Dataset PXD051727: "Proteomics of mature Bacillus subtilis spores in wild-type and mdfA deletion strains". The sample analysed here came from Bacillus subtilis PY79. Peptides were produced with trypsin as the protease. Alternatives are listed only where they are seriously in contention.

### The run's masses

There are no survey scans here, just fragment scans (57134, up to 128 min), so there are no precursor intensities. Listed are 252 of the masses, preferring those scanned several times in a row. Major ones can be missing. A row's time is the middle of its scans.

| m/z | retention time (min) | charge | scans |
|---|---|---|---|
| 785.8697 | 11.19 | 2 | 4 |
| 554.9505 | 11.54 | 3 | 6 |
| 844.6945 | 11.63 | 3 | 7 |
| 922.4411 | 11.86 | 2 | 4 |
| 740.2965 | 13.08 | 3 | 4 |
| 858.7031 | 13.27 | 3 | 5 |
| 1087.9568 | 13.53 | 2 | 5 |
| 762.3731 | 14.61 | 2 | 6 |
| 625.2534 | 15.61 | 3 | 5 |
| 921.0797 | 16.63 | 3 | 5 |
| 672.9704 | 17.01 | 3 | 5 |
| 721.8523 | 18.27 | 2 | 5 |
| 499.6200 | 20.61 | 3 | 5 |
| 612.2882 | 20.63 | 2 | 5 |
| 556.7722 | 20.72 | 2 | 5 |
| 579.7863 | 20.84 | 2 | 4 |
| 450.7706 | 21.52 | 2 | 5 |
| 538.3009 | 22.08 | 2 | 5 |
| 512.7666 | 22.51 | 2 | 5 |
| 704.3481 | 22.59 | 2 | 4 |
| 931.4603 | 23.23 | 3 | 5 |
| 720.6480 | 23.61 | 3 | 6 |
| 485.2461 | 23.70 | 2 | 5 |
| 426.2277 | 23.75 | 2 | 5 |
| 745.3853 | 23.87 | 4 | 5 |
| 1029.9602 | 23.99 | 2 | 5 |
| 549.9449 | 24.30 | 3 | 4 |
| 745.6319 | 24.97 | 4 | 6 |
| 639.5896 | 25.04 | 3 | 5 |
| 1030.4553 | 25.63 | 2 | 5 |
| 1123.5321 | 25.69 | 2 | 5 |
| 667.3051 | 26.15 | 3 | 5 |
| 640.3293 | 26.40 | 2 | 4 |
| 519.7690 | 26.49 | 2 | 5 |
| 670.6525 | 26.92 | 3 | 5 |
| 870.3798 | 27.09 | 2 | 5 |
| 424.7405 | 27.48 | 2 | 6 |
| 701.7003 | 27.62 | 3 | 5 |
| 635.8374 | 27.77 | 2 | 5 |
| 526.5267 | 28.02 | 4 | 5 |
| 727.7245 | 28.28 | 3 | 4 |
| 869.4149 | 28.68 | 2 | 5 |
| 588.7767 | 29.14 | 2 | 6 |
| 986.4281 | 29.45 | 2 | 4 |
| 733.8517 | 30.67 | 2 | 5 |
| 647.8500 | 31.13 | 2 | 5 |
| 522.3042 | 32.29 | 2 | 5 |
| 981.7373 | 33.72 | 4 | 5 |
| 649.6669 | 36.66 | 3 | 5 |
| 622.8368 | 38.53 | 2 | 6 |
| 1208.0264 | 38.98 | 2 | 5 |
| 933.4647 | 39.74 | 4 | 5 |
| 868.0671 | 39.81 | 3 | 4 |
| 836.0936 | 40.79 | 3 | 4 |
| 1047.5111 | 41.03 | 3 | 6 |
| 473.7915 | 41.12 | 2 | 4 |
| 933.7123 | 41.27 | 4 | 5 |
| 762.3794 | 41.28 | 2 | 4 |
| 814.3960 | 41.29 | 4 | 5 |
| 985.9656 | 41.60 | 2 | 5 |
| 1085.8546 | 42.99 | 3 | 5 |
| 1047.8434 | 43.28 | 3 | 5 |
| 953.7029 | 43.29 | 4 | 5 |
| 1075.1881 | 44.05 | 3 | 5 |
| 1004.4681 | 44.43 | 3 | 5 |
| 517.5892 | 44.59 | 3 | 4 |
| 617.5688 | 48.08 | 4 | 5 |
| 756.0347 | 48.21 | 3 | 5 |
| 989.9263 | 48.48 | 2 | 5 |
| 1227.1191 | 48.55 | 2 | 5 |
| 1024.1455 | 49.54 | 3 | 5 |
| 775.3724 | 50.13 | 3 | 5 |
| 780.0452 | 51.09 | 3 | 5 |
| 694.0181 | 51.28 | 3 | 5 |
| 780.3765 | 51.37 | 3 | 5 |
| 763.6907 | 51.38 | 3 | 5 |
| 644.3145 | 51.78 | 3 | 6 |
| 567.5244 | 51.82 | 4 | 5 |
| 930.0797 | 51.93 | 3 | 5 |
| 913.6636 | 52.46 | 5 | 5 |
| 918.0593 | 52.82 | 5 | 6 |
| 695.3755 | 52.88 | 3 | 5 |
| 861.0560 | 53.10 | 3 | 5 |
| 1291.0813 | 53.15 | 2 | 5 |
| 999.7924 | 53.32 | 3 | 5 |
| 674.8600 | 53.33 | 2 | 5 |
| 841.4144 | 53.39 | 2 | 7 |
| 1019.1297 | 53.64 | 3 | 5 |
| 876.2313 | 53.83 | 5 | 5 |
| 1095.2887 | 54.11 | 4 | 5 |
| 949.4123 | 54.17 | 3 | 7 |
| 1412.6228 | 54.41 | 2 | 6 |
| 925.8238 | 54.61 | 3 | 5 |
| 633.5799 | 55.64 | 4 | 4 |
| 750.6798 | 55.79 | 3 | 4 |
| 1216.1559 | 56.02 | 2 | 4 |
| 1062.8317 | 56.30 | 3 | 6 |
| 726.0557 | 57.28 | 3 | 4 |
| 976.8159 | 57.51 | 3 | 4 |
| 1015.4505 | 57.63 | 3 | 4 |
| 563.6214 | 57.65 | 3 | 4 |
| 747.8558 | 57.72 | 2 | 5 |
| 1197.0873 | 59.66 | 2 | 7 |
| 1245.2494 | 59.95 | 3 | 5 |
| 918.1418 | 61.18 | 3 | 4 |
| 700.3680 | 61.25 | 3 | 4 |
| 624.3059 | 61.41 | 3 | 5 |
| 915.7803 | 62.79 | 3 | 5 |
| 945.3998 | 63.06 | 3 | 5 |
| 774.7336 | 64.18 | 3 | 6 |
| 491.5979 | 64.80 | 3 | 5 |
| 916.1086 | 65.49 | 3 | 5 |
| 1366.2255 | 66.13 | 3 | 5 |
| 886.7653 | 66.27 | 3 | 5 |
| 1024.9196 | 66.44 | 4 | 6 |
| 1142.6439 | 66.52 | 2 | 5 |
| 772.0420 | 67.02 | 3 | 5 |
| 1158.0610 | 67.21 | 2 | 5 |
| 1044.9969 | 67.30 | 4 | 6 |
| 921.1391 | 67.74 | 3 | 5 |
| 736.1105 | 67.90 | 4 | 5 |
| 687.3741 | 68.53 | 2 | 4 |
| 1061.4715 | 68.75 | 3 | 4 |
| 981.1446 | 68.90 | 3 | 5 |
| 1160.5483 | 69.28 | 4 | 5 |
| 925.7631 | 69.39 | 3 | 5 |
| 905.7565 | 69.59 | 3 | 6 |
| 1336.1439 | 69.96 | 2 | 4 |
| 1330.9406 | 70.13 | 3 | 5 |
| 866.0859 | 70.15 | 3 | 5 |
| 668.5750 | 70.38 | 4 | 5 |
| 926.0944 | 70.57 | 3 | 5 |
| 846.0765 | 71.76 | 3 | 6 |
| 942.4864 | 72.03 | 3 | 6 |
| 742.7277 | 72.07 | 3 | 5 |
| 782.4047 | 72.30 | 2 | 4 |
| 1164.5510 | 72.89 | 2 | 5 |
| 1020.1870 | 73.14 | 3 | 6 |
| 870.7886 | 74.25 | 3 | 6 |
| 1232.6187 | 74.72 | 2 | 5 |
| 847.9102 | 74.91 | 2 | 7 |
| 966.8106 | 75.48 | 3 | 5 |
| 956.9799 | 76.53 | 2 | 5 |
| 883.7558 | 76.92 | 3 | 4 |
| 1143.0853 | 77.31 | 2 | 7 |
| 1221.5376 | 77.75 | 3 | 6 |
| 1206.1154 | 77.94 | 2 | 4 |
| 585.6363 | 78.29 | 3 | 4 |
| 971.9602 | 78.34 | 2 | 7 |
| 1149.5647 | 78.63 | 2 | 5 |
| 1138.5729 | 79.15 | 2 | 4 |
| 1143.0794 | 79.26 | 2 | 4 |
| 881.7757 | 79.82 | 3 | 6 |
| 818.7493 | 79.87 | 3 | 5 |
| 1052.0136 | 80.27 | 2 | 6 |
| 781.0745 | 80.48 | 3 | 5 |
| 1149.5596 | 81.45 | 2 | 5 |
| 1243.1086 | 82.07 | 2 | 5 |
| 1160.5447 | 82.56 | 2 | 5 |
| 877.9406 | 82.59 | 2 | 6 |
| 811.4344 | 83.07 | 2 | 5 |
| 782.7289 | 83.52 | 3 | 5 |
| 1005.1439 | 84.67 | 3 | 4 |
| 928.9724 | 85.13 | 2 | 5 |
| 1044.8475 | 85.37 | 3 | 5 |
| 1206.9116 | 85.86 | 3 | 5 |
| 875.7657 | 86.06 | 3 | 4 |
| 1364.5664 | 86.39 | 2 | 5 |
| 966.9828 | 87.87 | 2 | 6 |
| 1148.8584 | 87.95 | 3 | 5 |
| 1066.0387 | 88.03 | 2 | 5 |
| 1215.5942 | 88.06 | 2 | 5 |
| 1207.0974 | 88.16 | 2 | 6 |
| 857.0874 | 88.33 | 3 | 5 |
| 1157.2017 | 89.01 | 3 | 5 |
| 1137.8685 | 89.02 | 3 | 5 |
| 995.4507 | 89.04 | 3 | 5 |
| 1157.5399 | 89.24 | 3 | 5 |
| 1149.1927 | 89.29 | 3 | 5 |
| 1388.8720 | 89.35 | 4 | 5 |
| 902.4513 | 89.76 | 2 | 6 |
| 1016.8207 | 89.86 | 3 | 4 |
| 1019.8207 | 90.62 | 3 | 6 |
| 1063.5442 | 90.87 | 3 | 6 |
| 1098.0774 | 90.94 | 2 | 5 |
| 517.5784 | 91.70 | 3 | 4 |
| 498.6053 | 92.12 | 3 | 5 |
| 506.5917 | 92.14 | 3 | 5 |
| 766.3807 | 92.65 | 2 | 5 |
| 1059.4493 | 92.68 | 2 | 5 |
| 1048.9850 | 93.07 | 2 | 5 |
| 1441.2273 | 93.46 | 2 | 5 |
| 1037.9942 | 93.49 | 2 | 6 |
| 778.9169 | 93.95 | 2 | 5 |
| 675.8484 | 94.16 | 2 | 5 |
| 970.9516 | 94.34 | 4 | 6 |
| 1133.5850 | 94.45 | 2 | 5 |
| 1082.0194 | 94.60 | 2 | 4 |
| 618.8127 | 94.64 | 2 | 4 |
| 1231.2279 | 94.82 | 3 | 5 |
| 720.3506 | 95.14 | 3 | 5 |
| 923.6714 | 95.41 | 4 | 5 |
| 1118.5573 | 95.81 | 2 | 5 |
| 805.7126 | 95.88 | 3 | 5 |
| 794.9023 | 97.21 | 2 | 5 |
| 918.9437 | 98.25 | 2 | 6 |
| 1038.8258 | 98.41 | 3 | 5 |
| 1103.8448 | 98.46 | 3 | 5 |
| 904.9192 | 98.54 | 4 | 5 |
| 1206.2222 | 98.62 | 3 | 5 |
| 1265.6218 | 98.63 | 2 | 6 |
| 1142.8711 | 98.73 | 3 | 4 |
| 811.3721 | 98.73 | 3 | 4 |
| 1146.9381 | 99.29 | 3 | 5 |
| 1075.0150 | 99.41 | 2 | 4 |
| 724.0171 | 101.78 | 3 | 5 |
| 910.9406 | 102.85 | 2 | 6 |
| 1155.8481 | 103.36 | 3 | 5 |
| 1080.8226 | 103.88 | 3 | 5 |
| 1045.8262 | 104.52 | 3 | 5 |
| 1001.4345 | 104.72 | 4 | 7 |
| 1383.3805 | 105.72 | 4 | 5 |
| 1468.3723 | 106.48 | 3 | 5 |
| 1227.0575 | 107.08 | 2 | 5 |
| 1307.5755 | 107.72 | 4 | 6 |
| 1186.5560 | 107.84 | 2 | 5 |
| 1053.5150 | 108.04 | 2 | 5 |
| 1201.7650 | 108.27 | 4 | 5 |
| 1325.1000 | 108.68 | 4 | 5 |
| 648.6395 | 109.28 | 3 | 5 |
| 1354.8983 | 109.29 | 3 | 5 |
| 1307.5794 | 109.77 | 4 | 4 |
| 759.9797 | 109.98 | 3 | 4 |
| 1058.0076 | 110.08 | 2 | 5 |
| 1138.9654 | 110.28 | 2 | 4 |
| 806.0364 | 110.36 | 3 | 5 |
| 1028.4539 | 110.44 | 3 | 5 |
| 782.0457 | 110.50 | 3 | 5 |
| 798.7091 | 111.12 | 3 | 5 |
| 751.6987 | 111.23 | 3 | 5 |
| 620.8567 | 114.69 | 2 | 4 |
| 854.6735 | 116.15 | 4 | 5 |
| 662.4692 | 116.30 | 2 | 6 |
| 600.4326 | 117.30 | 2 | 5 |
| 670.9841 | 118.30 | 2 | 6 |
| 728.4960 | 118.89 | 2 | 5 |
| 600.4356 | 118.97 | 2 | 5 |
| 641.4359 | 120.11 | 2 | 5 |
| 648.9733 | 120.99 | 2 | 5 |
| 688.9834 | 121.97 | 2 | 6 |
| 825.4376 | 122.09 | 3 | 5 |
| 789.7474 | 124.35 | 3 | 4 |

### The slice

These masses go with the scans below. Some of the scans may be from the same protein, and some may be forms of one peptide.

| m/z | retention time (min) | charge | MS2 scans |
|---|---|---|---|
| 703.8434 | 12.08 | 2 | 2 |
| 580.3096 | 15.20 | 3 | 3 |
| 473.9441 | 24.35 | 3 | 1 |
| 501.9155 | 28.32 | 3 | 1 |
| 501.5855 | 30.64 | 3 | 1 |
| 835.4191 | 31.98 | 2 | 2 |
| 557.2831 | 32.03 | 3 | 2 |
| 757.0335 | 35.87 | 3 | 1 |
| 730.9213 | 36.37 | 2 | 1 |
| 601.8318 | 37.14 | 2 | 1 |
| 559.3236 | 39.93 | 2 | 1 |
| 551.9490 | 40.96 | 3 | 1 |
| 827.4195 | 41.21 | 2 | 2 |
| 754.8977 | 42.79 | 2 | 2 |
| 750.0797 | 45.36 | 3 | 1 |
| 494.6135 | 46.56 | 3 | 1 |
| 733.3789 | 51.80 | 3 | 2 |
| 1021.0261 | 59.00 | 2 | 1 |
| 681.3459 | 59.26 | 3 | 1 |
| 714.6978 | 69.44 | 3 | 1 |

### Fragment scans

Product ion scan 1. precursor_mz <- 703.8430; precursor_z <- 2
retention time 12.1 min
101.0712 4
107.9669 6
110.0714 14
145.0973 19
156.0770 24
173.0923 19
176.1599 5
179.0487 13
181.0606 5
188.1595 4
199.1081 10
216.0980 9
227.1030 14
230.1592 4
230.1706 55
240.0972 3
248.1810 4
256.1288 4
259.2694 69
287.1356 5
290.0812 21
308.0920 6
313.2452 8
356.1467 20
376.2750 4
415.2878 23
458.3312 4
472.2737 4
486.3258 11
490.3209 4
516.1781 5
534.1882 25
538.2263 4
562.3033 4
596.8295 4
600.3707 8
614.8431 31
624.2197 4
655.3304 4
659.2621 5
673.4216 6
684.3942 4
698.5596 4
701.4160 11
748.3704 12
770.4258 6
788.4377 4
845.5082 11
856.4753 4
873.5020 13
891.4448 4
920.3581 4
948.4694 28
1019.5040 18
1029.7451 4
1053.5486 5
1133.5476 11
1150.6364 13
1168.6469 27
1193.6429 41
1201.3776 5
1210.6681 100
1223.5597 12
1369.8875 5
Sequence: TATNAGK(tmt)PEEC(cam) [very high, 99%]
Fragment ions: a2 (145.0973) | b2 (173.0923) | y1 (179.0487) | whole tag (230.1706) | b3-H2O (256.1288) | int(ATN) (287.1356) | y2-H2O (290.0812) | y2 (308.0920) | int(PEE) (356.1467) | int(AGK(tmt)) (486.3258) | y4-H2O (516.1781) | y4 (534.1882) | int(NAGK(tmt)) (600.3707) | a7 (845.5082) | b7-NH3 (856.4753) | b7 (873.5020) | y5 (891.4448) | y6 (948.4694) | y7 (1019.5040) | y8 (1133.5476)

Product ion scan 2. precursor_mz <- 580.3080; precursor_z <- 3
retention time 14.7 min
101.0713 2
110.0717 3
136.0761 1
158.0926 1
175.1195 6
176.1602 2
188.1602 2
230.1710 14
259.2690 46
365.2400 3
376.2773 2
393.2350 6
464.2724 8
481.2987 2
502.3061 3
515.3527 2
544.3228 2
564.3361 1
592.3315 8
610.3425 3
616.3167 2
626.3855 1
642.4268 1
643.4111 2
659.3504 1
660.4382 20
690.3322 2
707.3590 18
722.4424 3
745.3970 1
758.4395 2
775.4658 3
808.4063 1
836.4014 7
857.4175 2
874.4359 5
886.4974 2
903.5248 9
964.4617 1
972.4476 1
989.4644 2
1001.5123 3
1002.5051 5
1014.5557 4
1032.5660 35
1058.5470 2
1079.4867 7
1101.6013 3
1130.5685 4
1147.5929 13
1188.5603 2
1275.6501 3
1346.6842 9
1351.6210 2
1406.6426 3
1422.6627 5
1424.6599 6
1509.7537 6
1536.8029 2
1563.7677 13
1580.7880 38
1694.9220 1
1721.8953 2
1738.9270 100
Sequence: (tmt)-M(ox)EVTEEDQRK(tmt) [low, 40%]
Fragment ions: immonium Q (101.0713) | whole tag (230.1710) | y1 (376.2773) | y2-NH3 (515.3527) | y3-H2O (642.4268) | y3-NH3 (643.4111) | y3 (660.4382) | y4-NH3 (758.4395) | y4 (775.4658) | y5-H2O (886.4974) | b6 (964.4617) | b7 (1079.4867)

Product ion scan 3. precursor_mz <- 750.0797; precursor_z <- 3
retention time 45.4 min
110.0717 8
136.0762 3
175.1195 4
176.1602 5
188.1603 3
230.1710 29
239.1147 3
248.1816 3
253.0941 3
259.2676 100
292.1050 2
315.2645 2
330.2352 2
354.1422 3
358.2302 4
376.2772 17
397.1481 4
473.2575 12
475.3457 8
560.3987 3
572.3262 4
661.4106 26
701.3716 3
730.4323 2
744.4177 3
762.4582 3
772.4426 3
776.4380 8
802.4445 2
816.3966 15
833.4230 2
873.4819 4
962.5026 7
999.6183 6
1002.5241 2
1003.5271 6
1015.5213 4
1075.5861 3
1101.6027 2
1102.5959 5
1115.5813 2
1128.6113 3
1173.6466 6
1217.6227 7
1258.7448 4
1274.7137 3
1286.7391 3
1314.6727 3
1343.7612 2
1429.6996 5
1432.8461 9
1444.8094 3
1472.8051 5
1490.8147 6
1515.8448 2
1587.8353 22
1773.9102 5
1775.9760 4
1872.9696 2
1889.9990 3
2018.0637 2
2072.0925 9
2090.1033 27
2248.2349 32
Sequence: (tmt)-QDVEDK(tmt)IGEN(deam)GEVK(tmt) [very high, 99%]
Fragment ions: whole tag (230.1710) | a1 (330.2352) | b1 (358.2302) | y1 (376.2772) | b2 (473.2575) | y2 (475.3457) | b3 (572.3262) | y4 (661.4106) | b4 (701.3716) | y5 (776.4380) | b5 (816.3966) | y7 (962.5026) | y8 (1075.5861) | b6 (1173.6466) | a7 (1258.7448) | b7 (1286.7391) | b8 (1343.7612) | y9 (1432.8461) | a9 (1444.8094) | b9 (1472.8051) | b10 (1587.8353) | b12 (1773.9102) | y12 (1775.9760) | b13 (1872.9696) | p (2248.2349)

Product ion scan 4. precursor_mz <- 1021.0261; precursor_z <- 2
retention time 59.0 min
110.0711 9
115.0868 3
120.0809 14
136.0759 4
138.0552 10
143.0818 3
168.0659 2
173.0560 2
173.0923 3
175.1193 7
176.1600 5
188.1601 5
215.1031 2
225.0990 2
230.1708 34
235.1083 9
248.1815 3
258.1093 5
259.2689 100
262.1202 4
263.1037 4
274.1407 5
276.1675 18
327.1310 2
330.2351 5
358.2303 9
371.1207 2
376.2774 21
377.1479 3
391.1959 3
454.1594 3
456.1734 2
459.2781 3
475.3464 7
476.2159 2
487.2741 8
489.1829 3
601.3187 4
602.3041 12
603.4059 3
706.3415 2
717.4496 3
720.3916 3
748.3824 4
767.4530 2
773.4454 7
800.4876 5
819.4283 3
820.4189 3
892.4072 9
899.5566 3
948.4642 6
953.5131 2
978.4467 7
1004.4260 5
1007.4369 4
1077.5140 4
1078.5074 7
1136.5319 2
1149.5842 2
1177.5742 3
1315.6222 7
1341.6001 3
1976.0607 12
Sequence: (tmt)-QENFAEEVM(ox)NQVK(tmt) at M+1 [very high, 99%]
Fragment ions: immonium F (120.0809) | whole tag (230.1708) | a1 (330.2351) | b1 (358.2303) | y1 (376.2774) | a2 (459.2781) | y2 (475.3464) | b2 (487.2741) | b3 (601.3187) | y3 (603.4059) | y4 (717.4496) | a4 (720.3916) | b4 (748.3824) | y5-CH4SO (800.4876) | b5 (819.4283) | y6-CH4SO (899.5566) | b6 (948.4642) | b7 (1077.5140)

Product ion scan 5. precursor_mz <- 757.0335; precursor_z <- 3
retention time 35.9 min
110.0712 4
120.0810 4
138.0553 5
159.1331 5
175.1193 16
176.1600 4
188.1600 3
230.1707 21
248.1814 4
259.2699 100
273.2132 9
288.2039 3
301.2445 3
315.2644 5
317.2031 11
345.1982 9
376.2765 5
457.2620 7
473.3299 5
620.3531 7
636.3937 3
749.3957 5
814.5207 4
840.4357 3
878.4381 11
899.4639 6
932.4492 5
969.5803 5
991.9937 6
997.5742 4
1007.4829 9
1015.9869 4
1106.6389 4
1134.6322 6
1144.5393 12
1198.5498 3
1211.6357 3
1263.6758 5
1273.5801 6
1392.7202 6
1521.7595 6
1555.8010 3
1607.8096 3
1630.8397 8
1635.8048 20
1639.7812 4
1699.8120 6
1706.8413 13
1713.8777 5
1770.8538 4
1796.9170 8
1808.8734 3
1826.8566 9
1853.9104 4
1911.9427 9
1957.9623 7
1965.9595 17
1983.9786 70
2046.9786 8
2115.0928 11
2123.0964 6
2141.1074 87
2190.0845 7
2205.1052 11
Sequence: (tmt)-DM(ox)M(ox)K(tmt)EHEEENAFLR [high, 90%]
Fragment ions: immonium H (110.0712) | immonium F (120.0810) | y1 (175.1193) | whole tag (230.1707) | y2 (288.2039) | a1 (317.2031) | b1 (345.1982) | y5 (620.3531) | y6 (749.3957) | y7 (878.4381) | y8 (1007.4829) | y9 (1144.5393) | y10 (1273.5801) | y11 (1630.8397) | b10-CH4SO (1699.8120) | y12-CH4SO (1713.8777)

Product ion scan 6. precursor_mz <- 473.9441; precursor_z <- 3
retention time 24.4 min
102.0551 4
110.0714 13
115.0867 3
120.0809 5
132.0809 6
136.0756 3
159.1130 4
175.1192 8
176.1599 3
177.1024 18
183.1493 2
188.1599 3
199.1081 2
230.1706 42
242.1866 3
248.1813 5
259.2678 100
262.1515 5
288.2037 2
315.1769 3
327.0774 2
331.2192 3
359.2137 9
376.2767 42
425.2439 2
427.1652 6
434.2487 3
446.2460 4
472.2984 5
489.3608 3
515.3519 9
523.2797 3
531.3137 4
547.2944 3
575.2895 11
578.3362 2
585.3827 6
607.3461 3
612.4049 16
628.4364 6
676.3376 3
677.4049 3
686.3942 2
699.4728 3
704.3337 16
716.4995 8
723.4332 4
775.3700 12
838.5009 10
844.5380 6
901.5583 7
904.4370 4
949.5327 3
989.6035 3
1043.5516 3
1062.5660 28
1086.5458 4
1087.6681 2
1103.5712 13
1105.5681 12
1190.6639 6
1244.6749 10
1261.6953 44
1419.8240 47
Sequence: (tmt)-ESEEALRK(tmt) [very high, 99%]
Fragment ions: immonium E (102.0551) | whole tag (230.1706) | a1 (331.2192) | b1 (359.2137) | y1 (376.2767) | b2 (446.2460) | y2-NH3 (515.3519) | y7^2 (531.3137) | a3 (547.2944) | b3 (575.2895) | y3-NH3 (628.4364) | a4 (676.3376) | y4-NH3 (699.4728) | b4 (704.3337) | y4 (716.4995) | b5 (775.3700) | p (1419.8240)

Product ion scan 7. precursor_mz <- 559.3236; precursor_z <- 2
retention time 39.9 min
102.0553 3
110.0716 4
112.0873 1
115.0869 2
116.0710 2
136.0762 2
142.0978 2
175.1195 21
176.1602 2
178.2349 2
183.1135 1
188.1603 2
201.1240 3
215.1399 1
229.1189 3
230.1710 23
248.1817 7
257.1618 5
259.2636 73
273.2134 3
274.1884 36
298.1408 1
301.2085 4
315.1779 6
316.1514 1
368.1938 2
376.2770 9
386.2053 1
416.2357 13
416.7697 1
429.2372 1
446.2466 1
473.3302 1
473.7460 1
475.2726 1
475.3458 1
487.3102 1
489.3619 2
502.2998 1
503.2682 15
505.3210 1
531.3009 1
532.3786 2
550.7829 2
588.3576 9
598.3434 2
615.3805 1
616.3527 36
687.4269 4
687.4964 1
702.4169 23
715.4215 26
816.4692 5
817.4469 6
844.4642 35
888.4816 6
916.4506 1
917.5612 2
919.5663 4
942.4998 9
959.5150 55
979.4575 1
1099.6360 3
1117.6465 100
Sequence: (tmt)-ADSLVEVR [very high, 99%]
Fragment ions: immonium E (102.0553) | immonium R-NH3 (112.0873) | y1 (175.1195) | whole tag (230.1710) | y2-NH3 (257.1618) | a1 (273.2134) | y2 (274.1884) | int(DSL-H2O) (298.1408) | b1 (301.2085) | int(DSL) (316.1514) | y3-NH3 (386.2053) | b2 (416.2357) | int(SLVE) (429.2372) | a3 (475.2726) | y4 (502.2998) | b3 (503.2682) | a4 (588.3576) | b4-H2O (598.3434) | y5 (615.3805) | b4 (616.3527) | a5 (687.4269) | y6 (702.4169) | b5 (715.4215) | a6 (816.4692) | y7 (817.4469) | b6 (844.4642) | p (1117.6465)

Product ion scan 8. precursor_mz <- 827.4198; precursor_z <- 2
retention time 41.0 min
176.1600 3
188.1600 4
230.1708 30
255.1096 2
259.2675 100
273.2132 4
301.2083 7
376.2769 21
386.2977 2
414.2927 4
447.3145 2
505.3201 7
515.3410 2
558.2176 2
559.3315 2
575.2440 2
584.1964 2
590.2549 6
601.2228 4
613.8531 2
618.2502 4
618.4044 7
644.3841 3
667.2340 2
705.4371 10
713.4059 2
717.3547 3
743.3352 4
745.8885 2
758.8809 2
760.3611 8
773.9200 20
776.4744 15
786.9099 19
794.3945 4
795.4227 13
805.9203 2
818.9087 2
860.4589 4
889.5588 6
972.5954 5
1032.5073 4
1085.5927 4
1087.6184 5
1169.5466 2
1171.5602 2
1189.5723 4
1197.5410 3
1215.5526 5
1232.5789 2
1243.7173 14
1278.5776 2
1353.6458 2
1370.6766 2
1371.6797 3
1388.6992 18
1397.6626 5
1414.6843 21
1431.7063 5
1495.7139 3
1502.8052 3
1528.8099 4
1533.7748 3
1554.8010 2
Sequence: (tmt)-ALTETDGDMDK(tmt) [high, 90%]
Fragment ions: whole tag (230.1708) | a1 (273.2132) | b1 (301.2083) | y1 (376.2769) | a2 (386.2977) | b2 (414.2927) | b3 (515.3410) | b4 (644.3841) | y5 (794.3945) | p-NH3^2 (818.9087) | b6 (860.4589) | b8 (1032.5073) | b10 (1278.5776) | y10 (1353.6458)

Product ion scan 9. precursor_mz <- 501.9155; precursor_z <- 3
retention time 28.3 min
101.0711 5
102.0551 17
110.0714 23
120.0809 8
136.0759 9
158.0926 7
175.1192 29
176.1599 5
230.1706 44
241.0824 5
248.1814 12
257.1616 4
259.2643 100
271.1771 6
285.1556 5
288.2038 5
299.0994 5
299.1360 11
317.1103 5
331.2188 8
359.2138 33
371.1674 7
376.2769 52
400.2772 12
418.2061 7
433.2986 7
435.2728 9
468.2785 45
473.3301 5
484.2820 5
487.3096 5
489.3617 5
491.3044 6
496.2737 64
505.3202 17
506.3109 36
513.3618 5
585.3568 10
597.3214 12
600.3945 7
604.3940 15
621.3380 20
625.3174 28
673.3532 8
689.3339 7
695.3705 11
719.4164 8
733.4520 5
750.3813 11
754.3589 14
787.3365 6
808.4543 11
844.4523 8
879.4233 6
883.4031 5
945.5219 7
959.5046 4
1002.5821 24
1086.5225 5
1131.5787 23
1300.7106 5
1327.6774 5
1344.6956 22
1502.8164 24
Sequence: (tmt)-EHEEEN(deam)AFLR [very high, 99%]
Fragment ions: immonium E (102.0551) | immonium H (110.0714) | immonium F (120.0809) | y1-NH3 (158.0926) | y1 (175.1192) | whole tag (230.1706) | y2-NH3 (271.1771) | y2 (288.2038) | a1 (331.2188) | b1 (359.2138) | y3 (435.2728) | a2 (468.2785) | b2 (496.2737) | y4 (506.3109) | a3 (597.3214) | y5 (621.3380) | b3 (625.3174) | y6 (750.3813) | b4 (754.3589) | y7 (879.4233) | b5 (883.4031)

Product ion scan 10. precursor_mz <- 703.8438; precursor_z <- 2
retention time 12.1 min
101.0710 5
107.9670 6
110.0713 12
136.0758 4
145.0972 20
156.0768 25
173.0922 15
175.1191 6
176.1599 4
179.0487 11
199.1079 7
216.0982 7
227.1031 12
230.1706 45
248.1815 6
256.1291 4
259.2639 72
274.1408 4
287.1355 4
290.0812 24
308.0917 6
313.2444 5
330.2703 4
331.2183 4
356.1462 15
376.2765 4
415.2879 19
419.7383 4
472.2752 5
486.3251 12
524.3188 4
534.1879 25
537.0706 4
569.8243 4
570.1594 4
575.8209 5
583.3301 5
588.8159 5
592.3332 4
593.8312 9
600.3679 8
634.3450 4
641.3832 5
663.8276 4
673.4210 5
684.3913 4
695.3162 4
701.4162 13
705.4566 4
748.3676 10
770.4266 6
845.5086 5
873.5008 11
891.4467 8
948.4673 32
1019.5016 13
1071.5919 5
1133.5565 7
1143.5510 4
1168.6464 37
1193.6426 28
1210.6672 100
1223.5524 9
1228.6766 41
Same precursor as scan 1 and at about the same time. Recurring here: scan 1's b7, y1, y2, y4, y5, y6, y7 and y8.
Sequence: TATNAGK(tmt)PEEC(cam) [very high, 99%]
Fragment ions: a2 (145.0972) | b2 (173.0922) | y1 (179.0487) | whole tag (230.1706) | b3-H2O (256.1291) | b3 (274.1408) | int(ATN) (287.1355) | y2-H2O (290.0812) | y2 (308.0917) | int(PEE) (356.1462) | int(AGK(tmt)) (486.3251) | y4 (534.1879) | int(NAGK(tmt)) (600.3679) | int(GK(tmt)PE) (641.3832) | a7 (845.5086) | b7 (873.5008) | y5 (891.4467) | y6 (948.4673) | y7 (1019.5016) | y8 (1133.5565)

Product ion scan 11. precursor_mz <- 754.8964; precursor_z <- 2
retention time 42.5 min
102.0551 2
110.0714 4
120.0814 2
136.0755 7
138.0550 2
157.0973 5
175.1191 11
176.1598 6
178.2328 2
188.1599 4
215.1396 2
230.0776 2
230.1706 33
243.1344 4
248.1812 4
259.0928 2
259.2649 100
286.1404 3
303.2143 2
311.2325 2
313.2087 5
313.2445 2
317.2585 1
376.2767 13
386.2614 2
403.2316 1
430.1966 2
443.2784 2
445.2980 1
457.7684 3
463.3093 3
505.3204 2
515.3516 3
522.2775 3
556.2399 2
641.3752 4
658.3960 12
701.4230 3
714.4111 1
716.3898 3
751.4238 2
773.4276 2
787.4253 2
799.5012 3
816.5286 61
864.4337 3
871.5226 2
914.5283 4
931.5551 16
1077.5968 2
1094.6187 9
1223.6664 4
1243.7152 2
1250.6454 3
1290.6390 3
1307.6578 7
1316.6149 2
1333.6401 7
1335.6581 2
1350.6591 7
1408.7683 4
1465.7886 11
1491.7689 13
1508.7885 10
Sequence: (tmt)-YEVGEGIEK(succ)R [very low, 30%]
Fragment ions: immonium E (102.0551) | immonium Y (136.0755) | y1 (175.1191) | whole tag (230.1706) | y2 (403.2316) | b2 (522.2775) | b6 (864.4337) | p (1508.7885)

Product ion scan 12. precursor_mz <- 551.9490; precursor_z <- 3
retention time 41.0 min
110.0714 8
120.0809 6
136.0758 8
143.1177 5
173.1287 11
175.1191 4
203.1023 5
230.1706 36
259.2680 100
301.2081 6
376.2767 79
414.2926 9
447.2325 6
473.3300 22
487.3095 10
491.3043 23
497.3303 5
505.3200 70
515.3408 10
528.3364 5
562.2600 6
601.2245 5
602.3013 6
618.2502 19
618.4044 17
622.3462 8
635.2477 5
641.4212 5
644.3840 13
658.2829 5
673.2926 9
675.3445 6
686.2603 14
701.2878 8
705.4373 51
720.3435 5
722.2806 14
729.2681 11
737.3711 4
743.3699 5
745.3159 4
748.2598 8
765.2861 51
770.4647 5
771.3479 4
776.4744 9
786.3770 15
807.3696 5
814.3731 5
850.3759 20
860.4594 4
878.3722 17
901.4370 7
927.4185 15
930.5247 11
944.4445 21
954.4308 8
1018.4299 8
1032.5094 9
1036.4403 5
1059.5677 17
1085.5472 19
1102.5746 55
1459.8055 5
Same neutral mass as scan 8, in a different charge state and at about the same time. Shared peaks include scan 8's b1, b2, b3, b4, b6, b8 and y1.
Sequence: (tmt)-ALTETDGDMDK(tmt) [very high, 99%]
Fragment ions: whole tag (230.1706) | b1 (301.2081) | y1 (376.2767) | b2 (414.2926) | y2 (491.3043) | b3-H2O (497.3303) | b3 (515.3408) | y3 (622.3462) | b4 (644.3840) | y4-NH3 (720.3435) | y4 (737.3711) | b6 (860.4594) | b8 (1032.5094)

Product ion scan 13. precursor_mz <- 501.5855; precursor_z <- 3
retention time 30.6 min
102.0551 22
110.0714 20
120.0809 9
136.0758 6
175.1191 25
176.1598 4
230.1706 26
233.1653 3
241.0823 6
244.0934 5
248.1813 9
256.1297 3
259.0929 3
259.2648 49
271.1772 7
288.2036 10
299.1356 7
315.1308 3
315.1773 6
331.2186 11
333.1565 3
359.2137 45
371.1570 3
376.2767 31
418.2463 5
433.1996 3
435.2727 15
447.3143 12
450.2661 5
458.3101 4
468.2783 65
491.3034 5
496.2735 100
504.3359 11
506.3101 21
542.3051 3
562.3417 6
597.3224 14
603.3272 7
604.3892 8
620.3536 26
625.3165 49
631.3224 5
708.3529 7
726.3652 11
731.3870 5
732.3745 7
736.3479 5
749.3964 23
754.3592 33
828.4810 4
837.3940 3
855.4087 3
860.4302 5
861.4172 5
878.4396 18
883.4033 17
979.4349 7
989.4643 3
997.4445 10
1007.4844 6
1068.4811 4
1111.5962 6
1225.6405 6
Relative to scan 9, the neutral mass is about 0.99 Da lighter. Recurring here: that scan's b2, b3, b4, b5, y1, y2, y3 and y4. Moved by the same mass: that scan's y5 to 620.3536, y6 to 749.3964, y7 to 878.4396.
Sequence: (tmt)-EHEEENAFLR [very high, 99%]
Fragment ions: immonium E (102.0551) | immonium H (110.0714) | immonium F (120.0809) | y1 (175.1191) | whole tag (230.1706) | int(EE-H2O) (241.0823) | int(EN) (244.0934) | int(EE) (259.0929) | y2-NH3 (271.1772) | y2 (288.2036) | int(ENA) (315.1308) | a1 (331.2186) | int(NAF) (333.1565) | b1 (359.2137) | y3-NH3 (418.2463) | b5-H2O^2 (433.1996) | y3 (435.2727) | a2 (468.2783) | b2 (496.2735) | y4 (506.3101) | a3 (597.3224) | y5-NH3 (603.3272) | y5 (620.3536) | b3 (625.3165) | a4 (726.3652) | y6-H2O (731.3870) | y6-NH3 (732.3745) | b4-H2O (736.3479) | y6 (749.3964) | b4 (754.3592) | a5 (855.4087) | y7-H2O (860.4302) | y7-NH3 (861.4172) | y7 (878.4396) | b5 (883.4033) | b6-H2O (979.4349) | y8-H2O (989.4643) | b6 (997.4445) | y8 (1007.4844) | b7 (1068.4811)

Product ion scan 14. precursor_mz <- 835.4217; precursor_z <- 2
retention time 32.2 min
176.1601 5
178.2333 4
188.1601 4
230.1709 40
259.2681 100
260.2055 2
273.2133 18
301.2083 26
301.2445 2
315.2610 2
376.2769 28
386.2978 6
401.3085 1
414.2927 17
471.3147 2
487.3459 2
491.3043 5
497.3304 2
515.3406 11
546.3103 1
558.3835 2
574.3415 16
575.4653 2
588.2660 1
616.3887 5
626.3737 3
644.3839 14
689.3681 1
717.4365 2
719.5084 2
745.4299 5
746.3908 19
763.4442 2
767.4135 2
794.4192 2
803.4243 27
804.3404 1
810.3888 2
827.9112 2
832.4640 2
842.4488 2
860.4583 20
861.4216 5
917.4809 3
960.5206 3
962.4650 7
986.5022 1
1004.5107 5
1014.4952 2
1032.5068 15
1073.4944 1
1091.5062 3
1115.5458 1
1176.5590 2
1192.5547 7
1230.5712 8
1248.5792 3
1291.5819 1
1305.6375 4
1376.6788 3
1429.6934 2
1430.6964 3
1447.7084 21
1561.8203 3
Compared with scan 12, the neutral mass is about 16.00 Da heavier. Recurring here: scan 12's b1, b2, b3, b4, b6, b8, y1 and y2.
Sequence: (tmt)-ALTETDGDM(ox)DK(tmt) [very high, 99%]
Fragment ions: whole tag (230.1709) | a1 (273.2133) | b1 (301.2083) | y1 (376.2769) | a2 (386.2978) | b2 (414.2927) | a3 (487.3459) | y2 (491.3043) | b3-H2O (497.3304) | b3 (515.3406) | y3-CH4SO (574.3415) | a4 (616.3887) | b4-H2O (626.3737) | b4 (644.3839) | y4-CH4SO (689.3681) | a5 (717.4365) | b5 (745.4299) | y5-CH4SO (746.3908) | p-CH4SO^2 (803.4243) | y5 (810.3888) | a6 (832.4640) | b6-H2O (842.4488) | b6 (860.4583) | y6-CH4SO (861.4216) | b7 (917.4809) | y7-CH4SO (962.4650) | a8 (1004.5107) | b8-H2O (1014.4952) | b8 (1032.5068) | y8-CH4SO (1091.5062) | b9-CH4SO (1115.5458) | y9-CH4SO (1192.5547) | b10-CH4SO (1230.5712) | y10-CH4SO (1305.6375)

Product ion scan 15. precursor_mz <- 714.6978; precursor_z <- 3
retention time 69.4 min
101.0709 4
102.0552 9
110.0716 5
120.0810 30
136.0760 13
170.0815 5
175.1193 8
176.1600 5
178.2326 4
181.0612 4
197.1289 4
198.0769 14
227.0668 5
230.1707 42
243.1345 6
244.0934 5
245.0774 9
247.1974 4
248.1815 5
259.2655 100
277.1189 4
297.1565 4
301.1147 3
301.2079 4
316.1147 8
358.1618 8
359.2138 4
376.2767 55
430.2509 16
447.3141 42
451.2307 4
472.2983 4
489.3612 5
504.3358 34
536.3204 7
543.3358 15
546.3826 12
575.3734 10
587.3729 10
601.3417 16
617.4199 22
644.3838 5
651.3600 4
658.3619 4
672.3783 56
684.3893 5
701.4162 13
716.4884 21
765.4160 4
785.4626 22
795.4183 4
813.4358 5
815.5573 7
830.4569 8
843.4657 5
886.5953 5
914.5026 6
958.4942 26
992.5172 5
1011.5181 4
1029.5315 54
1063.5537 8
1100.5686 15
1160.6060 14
Sequence: none found

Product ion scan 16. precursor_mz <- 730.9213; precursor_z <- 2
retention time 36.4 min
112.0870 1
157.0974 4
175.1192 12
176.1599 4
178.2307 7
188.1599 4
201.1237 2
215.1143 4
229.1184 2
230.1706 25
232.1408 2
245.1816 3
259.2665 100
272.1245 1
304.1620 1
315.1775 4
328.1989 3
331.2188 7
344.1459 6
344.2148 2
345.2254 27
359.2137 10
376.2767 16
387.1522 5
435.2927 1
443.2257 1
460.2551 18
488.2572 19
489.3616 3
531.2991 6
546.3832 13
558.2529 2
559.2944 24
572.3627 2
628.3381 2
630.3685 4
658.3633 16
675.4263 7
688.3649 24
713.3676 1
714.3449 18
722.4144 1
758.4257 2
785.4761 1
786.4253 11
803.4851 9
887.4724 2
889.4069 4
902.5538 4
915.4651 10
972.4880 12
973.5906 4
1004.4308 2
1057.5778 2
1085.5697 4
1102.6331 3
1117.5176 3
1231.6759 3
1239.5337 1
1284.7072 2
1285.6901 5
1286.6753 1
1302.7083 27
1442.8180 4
Sequence: (tmt)-EEAVQEGIK(tmt) [very high, 99%]
Fragment ions: whole tag (230.1706) | a1 (331.2188) | b1 (359.2137) | y1 (376.2767) | b2 (488.2572) | y2 (489.3616) | a3 (531.2991) | y3 (546.3832) | b3 (559.2944) | a4 (630.3685) | b4 (658.3633) | y4 (675.4263) | p-NH3^2 (722.4144) | a5 (758.4257) | y5-H2O (785.4761) | b5 (786.4253) | y5 (803.4851) | a6 (887.4724) | y6 (902.5538) | b6 (915.4651) | b7 (972.4880) | y7 (973.5906) | a8 (1057.5778) | b8 (1085.5697) | y8 (1102.6331)

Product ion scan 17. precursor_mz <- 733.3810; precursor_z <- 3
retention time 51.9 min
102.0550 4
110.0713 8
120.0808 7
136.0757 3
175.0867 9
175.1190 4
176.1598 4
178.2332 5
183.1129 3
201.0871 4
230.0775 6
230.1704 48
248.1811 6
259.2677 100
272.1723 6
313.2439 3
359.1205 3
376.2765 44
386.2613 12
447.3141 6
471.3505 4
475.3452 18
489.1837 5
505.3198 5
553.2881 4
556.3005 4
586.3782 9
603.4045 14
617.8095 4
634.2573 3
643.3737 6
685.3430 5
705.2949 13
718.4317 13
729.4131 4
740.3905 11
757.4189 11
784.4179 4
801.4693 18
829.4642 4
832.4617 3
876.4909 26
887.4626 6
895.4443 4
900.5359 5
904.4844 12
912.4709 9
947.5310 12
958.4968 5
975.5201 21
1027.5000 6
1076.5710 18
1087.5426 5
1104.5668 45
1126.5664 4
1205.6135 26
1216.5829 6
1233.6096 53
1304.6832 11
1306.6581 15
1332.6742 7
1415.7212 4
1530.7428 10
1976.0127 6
Sequence: (tmt)-RQENFAEEVM(ox)N(deam)QVK(tmt) at M+1 [high, 90%]
Fragment ions: immonium E (102.0550) | immonium F (120.0808) | int(AE) (201.0871) | whole tag (230.1704) | y1 (376.2765) | y2 (475.3452) | y3-NH3 (586.3782) | y3 (603.4045) | b3 (643.3737) | y4 (718.4317) | b4-NH3 (740.3905) | b4 (757.4189) | y5-CH4SO (801.4693) | a5 (876.4909) | b5-NH3 (887.4626) | y6-CH4SO (900.5359) | b5 (904.4844) | a6 (947.5310) | b6-NH3 (958.4968) | b6 (975.5201) | a7 (1076.5710) | b7-NH3 (1087.5426) | b7 (1104.5668) | a8 (1205.6135) | b8-NH3 (1216.5829) | b8 (1233.6096) | a9 (1304.6832) | b9 (1332.6742) | b10-CH4SO (1415.7212) | b11-CH4SO (1530.7428)

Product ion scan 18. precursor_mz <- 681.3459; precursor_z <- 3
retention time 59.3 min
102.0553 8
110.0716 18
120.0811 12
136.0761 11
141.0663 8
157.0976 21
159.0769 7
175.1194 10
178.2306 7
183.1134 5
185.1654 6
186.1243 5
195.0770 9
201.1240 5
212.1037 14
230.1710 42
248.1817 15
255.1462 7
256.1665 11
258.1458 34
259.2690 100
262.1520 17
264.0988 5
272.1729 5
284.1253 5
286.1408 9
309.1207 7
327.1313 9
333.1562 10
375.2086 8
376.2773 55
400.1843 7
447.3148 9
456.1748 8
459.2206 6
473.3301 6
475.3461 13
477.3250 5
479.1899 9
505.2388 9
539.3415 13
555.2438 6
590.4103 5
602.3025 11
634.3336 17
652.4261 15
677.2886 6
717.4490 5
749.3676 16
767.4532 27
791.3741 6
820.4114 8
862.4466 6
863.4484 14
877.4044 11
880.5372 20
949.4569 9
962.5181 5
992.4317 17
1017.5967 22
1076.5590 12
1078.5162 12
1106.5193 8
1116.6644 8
Sequence: (tmt)-QEN(deam)FAEEVM(ox)NQVK(tmt) at M+1 [high, 85%]
Fragment ions: immonium E (102.0553) | immonium F (120.0811) | whole tag (230.1710) | y1 (376.2773) | y2 (475.3461) | b3 (602.3025) | y4 (717.4490) | b4 (749.3676) | b5 (820.4114) | b6 (949.4569)

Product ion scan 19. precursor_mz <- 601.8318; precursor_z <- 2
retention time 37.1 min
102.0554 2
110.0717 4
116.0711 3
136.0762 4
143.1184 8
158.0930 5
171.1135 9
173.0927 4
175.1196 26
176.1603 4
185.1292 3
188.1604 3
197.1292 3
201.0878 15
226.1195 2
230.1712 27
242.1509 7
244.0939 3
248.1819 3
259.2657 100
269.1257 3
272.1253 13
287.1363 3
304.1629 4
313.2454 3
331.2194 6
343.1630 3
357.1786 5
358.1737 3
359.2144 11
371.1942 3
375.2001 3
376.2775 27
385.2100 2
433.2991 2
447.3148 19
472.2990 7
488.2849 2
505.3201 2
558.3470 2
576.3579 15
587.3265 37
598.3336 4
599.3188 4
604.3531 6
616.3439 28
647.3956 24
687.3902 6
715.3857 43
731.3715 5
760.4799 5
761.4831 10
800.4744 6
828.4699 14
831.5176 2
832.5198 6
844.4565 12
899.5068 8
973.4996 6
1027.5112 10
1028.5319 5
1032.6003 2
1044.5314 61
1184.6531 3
Sequence: (tmt)-ELDQIAER [very high, 99%]
Fragment ions: immonium E (102.0554) | y1-NH3 (158.0930) | y1 (175.1196) | whole tag (230.1712) | y2-NH3 (287.1363) | y2 (304.1629) | a1 (331.2194) | int(LDQ) (357.1786) | y3-NH3 (358.1737) | b1 (359.2144) | y3 (375.2001) | b2 (472.2990) | y4 (488.2849) | b3 (587.3265) | y5-H2O (598.3336) | y5-NH3 (599.3188) | y5 (616.3439) | a4 (687.3902) | b4 (715.3857) | y6 (731.3715) | a5 (800.4744) | b5 (828.4699) | y7 (844.4565) | b6 (899.5068)

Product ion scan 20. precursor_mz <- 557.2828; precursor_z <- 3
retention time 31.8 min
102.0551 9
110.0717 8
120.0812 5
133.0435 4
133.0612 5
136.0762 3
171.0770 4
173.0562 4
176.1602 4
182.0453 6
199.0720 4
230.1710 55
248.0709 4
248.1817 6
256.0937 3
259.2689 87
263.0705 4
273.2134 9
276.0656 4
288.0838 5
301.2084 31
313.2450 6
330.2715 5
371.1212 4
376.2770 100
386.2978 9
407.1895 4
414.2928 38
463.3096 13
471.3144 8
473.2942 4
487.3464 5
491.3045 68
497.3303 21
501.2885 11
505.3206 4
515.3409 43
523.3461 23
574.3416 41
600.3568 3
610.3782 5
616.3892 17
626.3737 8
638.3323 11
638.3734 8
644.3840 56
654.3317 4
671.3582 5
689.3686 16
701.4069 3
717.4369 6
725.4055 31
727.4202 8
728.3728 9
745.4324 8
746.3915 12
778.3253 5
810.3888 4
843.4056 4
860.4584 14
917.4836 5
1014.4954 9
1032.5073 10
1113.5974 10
Same neutral mass as scan 14, in a different charge state and at about the same time. The peaks in common include scan 14's b4, b5, b6, b7, b8, y1, y2 and y5.
Sequence: (tmt)-ALTETDGDM(ox)DK(tmt) [very high, 99%]
Fragment ions: immonium E (102.0551) | int(DG) (173.0562) | whole tag (230.1710) | int(DM(ox)) (263.0705) | a1 (273.2134) | int(DGD) (288.0838) | b1 (301.2084) | y1 (376.2770) | a2 (386.2978) | b2 (414.2928) | y2-H2O (473.2942) | a3 (487.3464) | y2 (491.3045) | b3-H2O (497.3303) | b3 (515.3409) | y3-CH4SO (574.3416) | a4 (616.3892) | b4-H2O (626.3737) | b4 (644.3840) | y4-CH4SO (689.3686) | a5 (717.4369) | b5-H2O (727.4202) | b5 (745.4324) | y5-CH4SO (746.3915) | y5 (810.3888) | b6 (860.4584) | b7 (917.4836) | b8-H2O (1014.4954) | b8 (1032.5073)

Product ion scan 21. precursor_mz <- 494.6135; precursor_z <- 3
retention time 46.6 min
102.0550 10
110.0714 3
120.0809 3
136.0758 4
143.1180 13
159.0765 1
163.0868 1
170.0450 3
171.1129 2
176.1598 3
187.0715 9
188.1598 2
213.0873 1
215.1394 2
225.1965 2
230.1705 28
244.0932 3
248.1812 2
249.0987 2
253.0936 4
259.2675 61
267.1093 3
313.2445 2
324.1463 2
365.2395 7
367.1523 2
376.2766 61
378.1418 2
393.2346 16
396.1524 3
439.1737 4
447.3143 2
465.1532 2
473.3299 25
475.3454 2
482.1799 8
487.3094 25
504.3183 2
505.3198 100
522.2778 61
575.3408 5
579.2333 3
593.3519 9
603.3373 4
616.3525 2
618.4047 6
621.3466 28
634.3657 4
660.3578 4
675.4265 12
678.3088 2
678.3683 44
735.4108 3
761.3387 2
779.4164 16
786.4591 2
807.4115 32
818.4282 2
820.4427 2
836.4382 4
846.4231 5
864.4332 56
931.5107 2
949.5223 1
Sequence: (tmt)-YEVGEGIEK(tmt) [very high, 99%]
Fragment ions: immonium E (102.0550) | immonium Y (136.0758) | int(GI-CO) (143.1180) | int(GE-CO) (159.0765) | int(GI) (171.1129) | int(GE) (187.0715) | whole tag (230.1705) | int(GEG) (244.0932) | a1 (365.2395) | y1 (376.2766) | b1 (393.2346) | y2-H2O (487.3094) | y2 (505.3198) | b2 (522.2778) | a3 (593.3519) | b3-H2O (603.3373) | y3 (618.4047) | b3 (621.3466) | b4-H2O (660.3578) | y4 (675.4265) | b4 (678.3683) | a5 (779.4164) | y5-H2O (786.4591) | b5 (807.4115) | a6 (836.4382) | b6-H2O (846.4231) | b6 (864.4332)

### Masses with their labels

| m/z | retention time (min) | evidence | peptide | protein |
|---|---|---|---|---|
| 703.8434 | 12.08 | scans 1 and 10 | TATNAGK(tmt)PEEC(cam) | sufA |
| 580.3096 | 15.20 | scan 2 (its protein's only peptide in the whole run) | (tmt)-M(ox)EVTEEDQRK(tmt) (only a guess) | forE, if the peptide is right (rests on one peptide) |
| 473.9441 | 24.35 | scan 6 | (tmt)-ESEEALRK(tmt) | yqfD |
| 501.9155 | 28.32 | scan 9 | (tmt)-EHEEEN(deam)AFLR | sufA |
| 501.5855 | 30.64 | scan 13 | (tmt)-EHEEENAFLR | sufA |
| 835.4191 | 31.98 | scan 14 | (tmt)-ALTETDGDM(ox)DK(tmt) | tsf |
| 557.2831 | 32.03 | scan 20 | (tmt)-ALTETDGDM(ox)DK(tmt) | tsf |
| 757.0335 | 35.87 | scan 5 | (tmt)-DM(ox)M(ox)K(tmt)EHEEENAFLR | sufA |
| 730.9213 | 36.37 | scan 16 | (tmt)-EEAVQEGIK(tmt) | yqfD |
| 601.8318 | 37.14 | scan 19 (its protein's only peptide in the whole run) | (tmt)-ELDQIAER | map (rests on one peptide) |
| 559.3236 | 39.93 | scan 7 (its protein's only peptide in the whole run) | (tmt)-ADSLVEVR | yrrD (rests on one peptide) |
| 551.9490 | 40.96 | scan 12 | (tmt)-ALTETDGDMDK(tmt) | tsf |
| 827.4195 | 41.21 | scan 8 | (tmt)-ALTETDGDMDK(tmt) | tsf |
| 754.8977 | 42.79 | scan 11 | (tmt)-YEVGEGIEK(succ)R (only a guess) | tsf, if the peptide is right |
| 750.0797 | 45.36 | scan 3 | (tmt)-QDVEDK(tmt)IGEN(deam)GEVK(tmt) | yqfD |
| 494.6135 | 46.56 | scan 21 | (tmt)-YEVGEGIEK(tmt) | tsf |
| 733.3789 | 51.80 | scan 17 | (tmt)-RQENFAEEVM(ox)N(deam)QVK(tmt) at M+1 | tsf |
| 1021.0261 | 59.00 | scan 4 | (tmt)-QENFAEEVM(ox)NQVK(tmt) at M+1 | tsf |
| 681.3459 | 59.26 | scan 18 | (tmt)-QEN(deam)FAEEVM(ox)NQVK(tmt) at M+1 | tsf |
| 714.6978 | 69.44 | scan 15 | not assigned | - |

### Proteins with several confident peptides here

- Scans 1, 5, 9, 10 and 13: 3 peptides of Uncharacterized protein SufA (sufA, O32113). These scans cover residues 17-30 and 110-120 of its 120 residues.
- Scans 3, 6 and 16: 3 peptides of Uncharacterized protein YqfD (yqfD, P54469). These scans cover residues 324-331, 335-343 and 347-360 of its 398 residues.
- Scans 4, 8, 12, 14, 17, 18, 20 and 21: 4 peptides of Elongation factor Ts (tsf, P80700). These scans cover residues 25-35 and 270-292 of its 293 residues. Scan 11 may belong here too.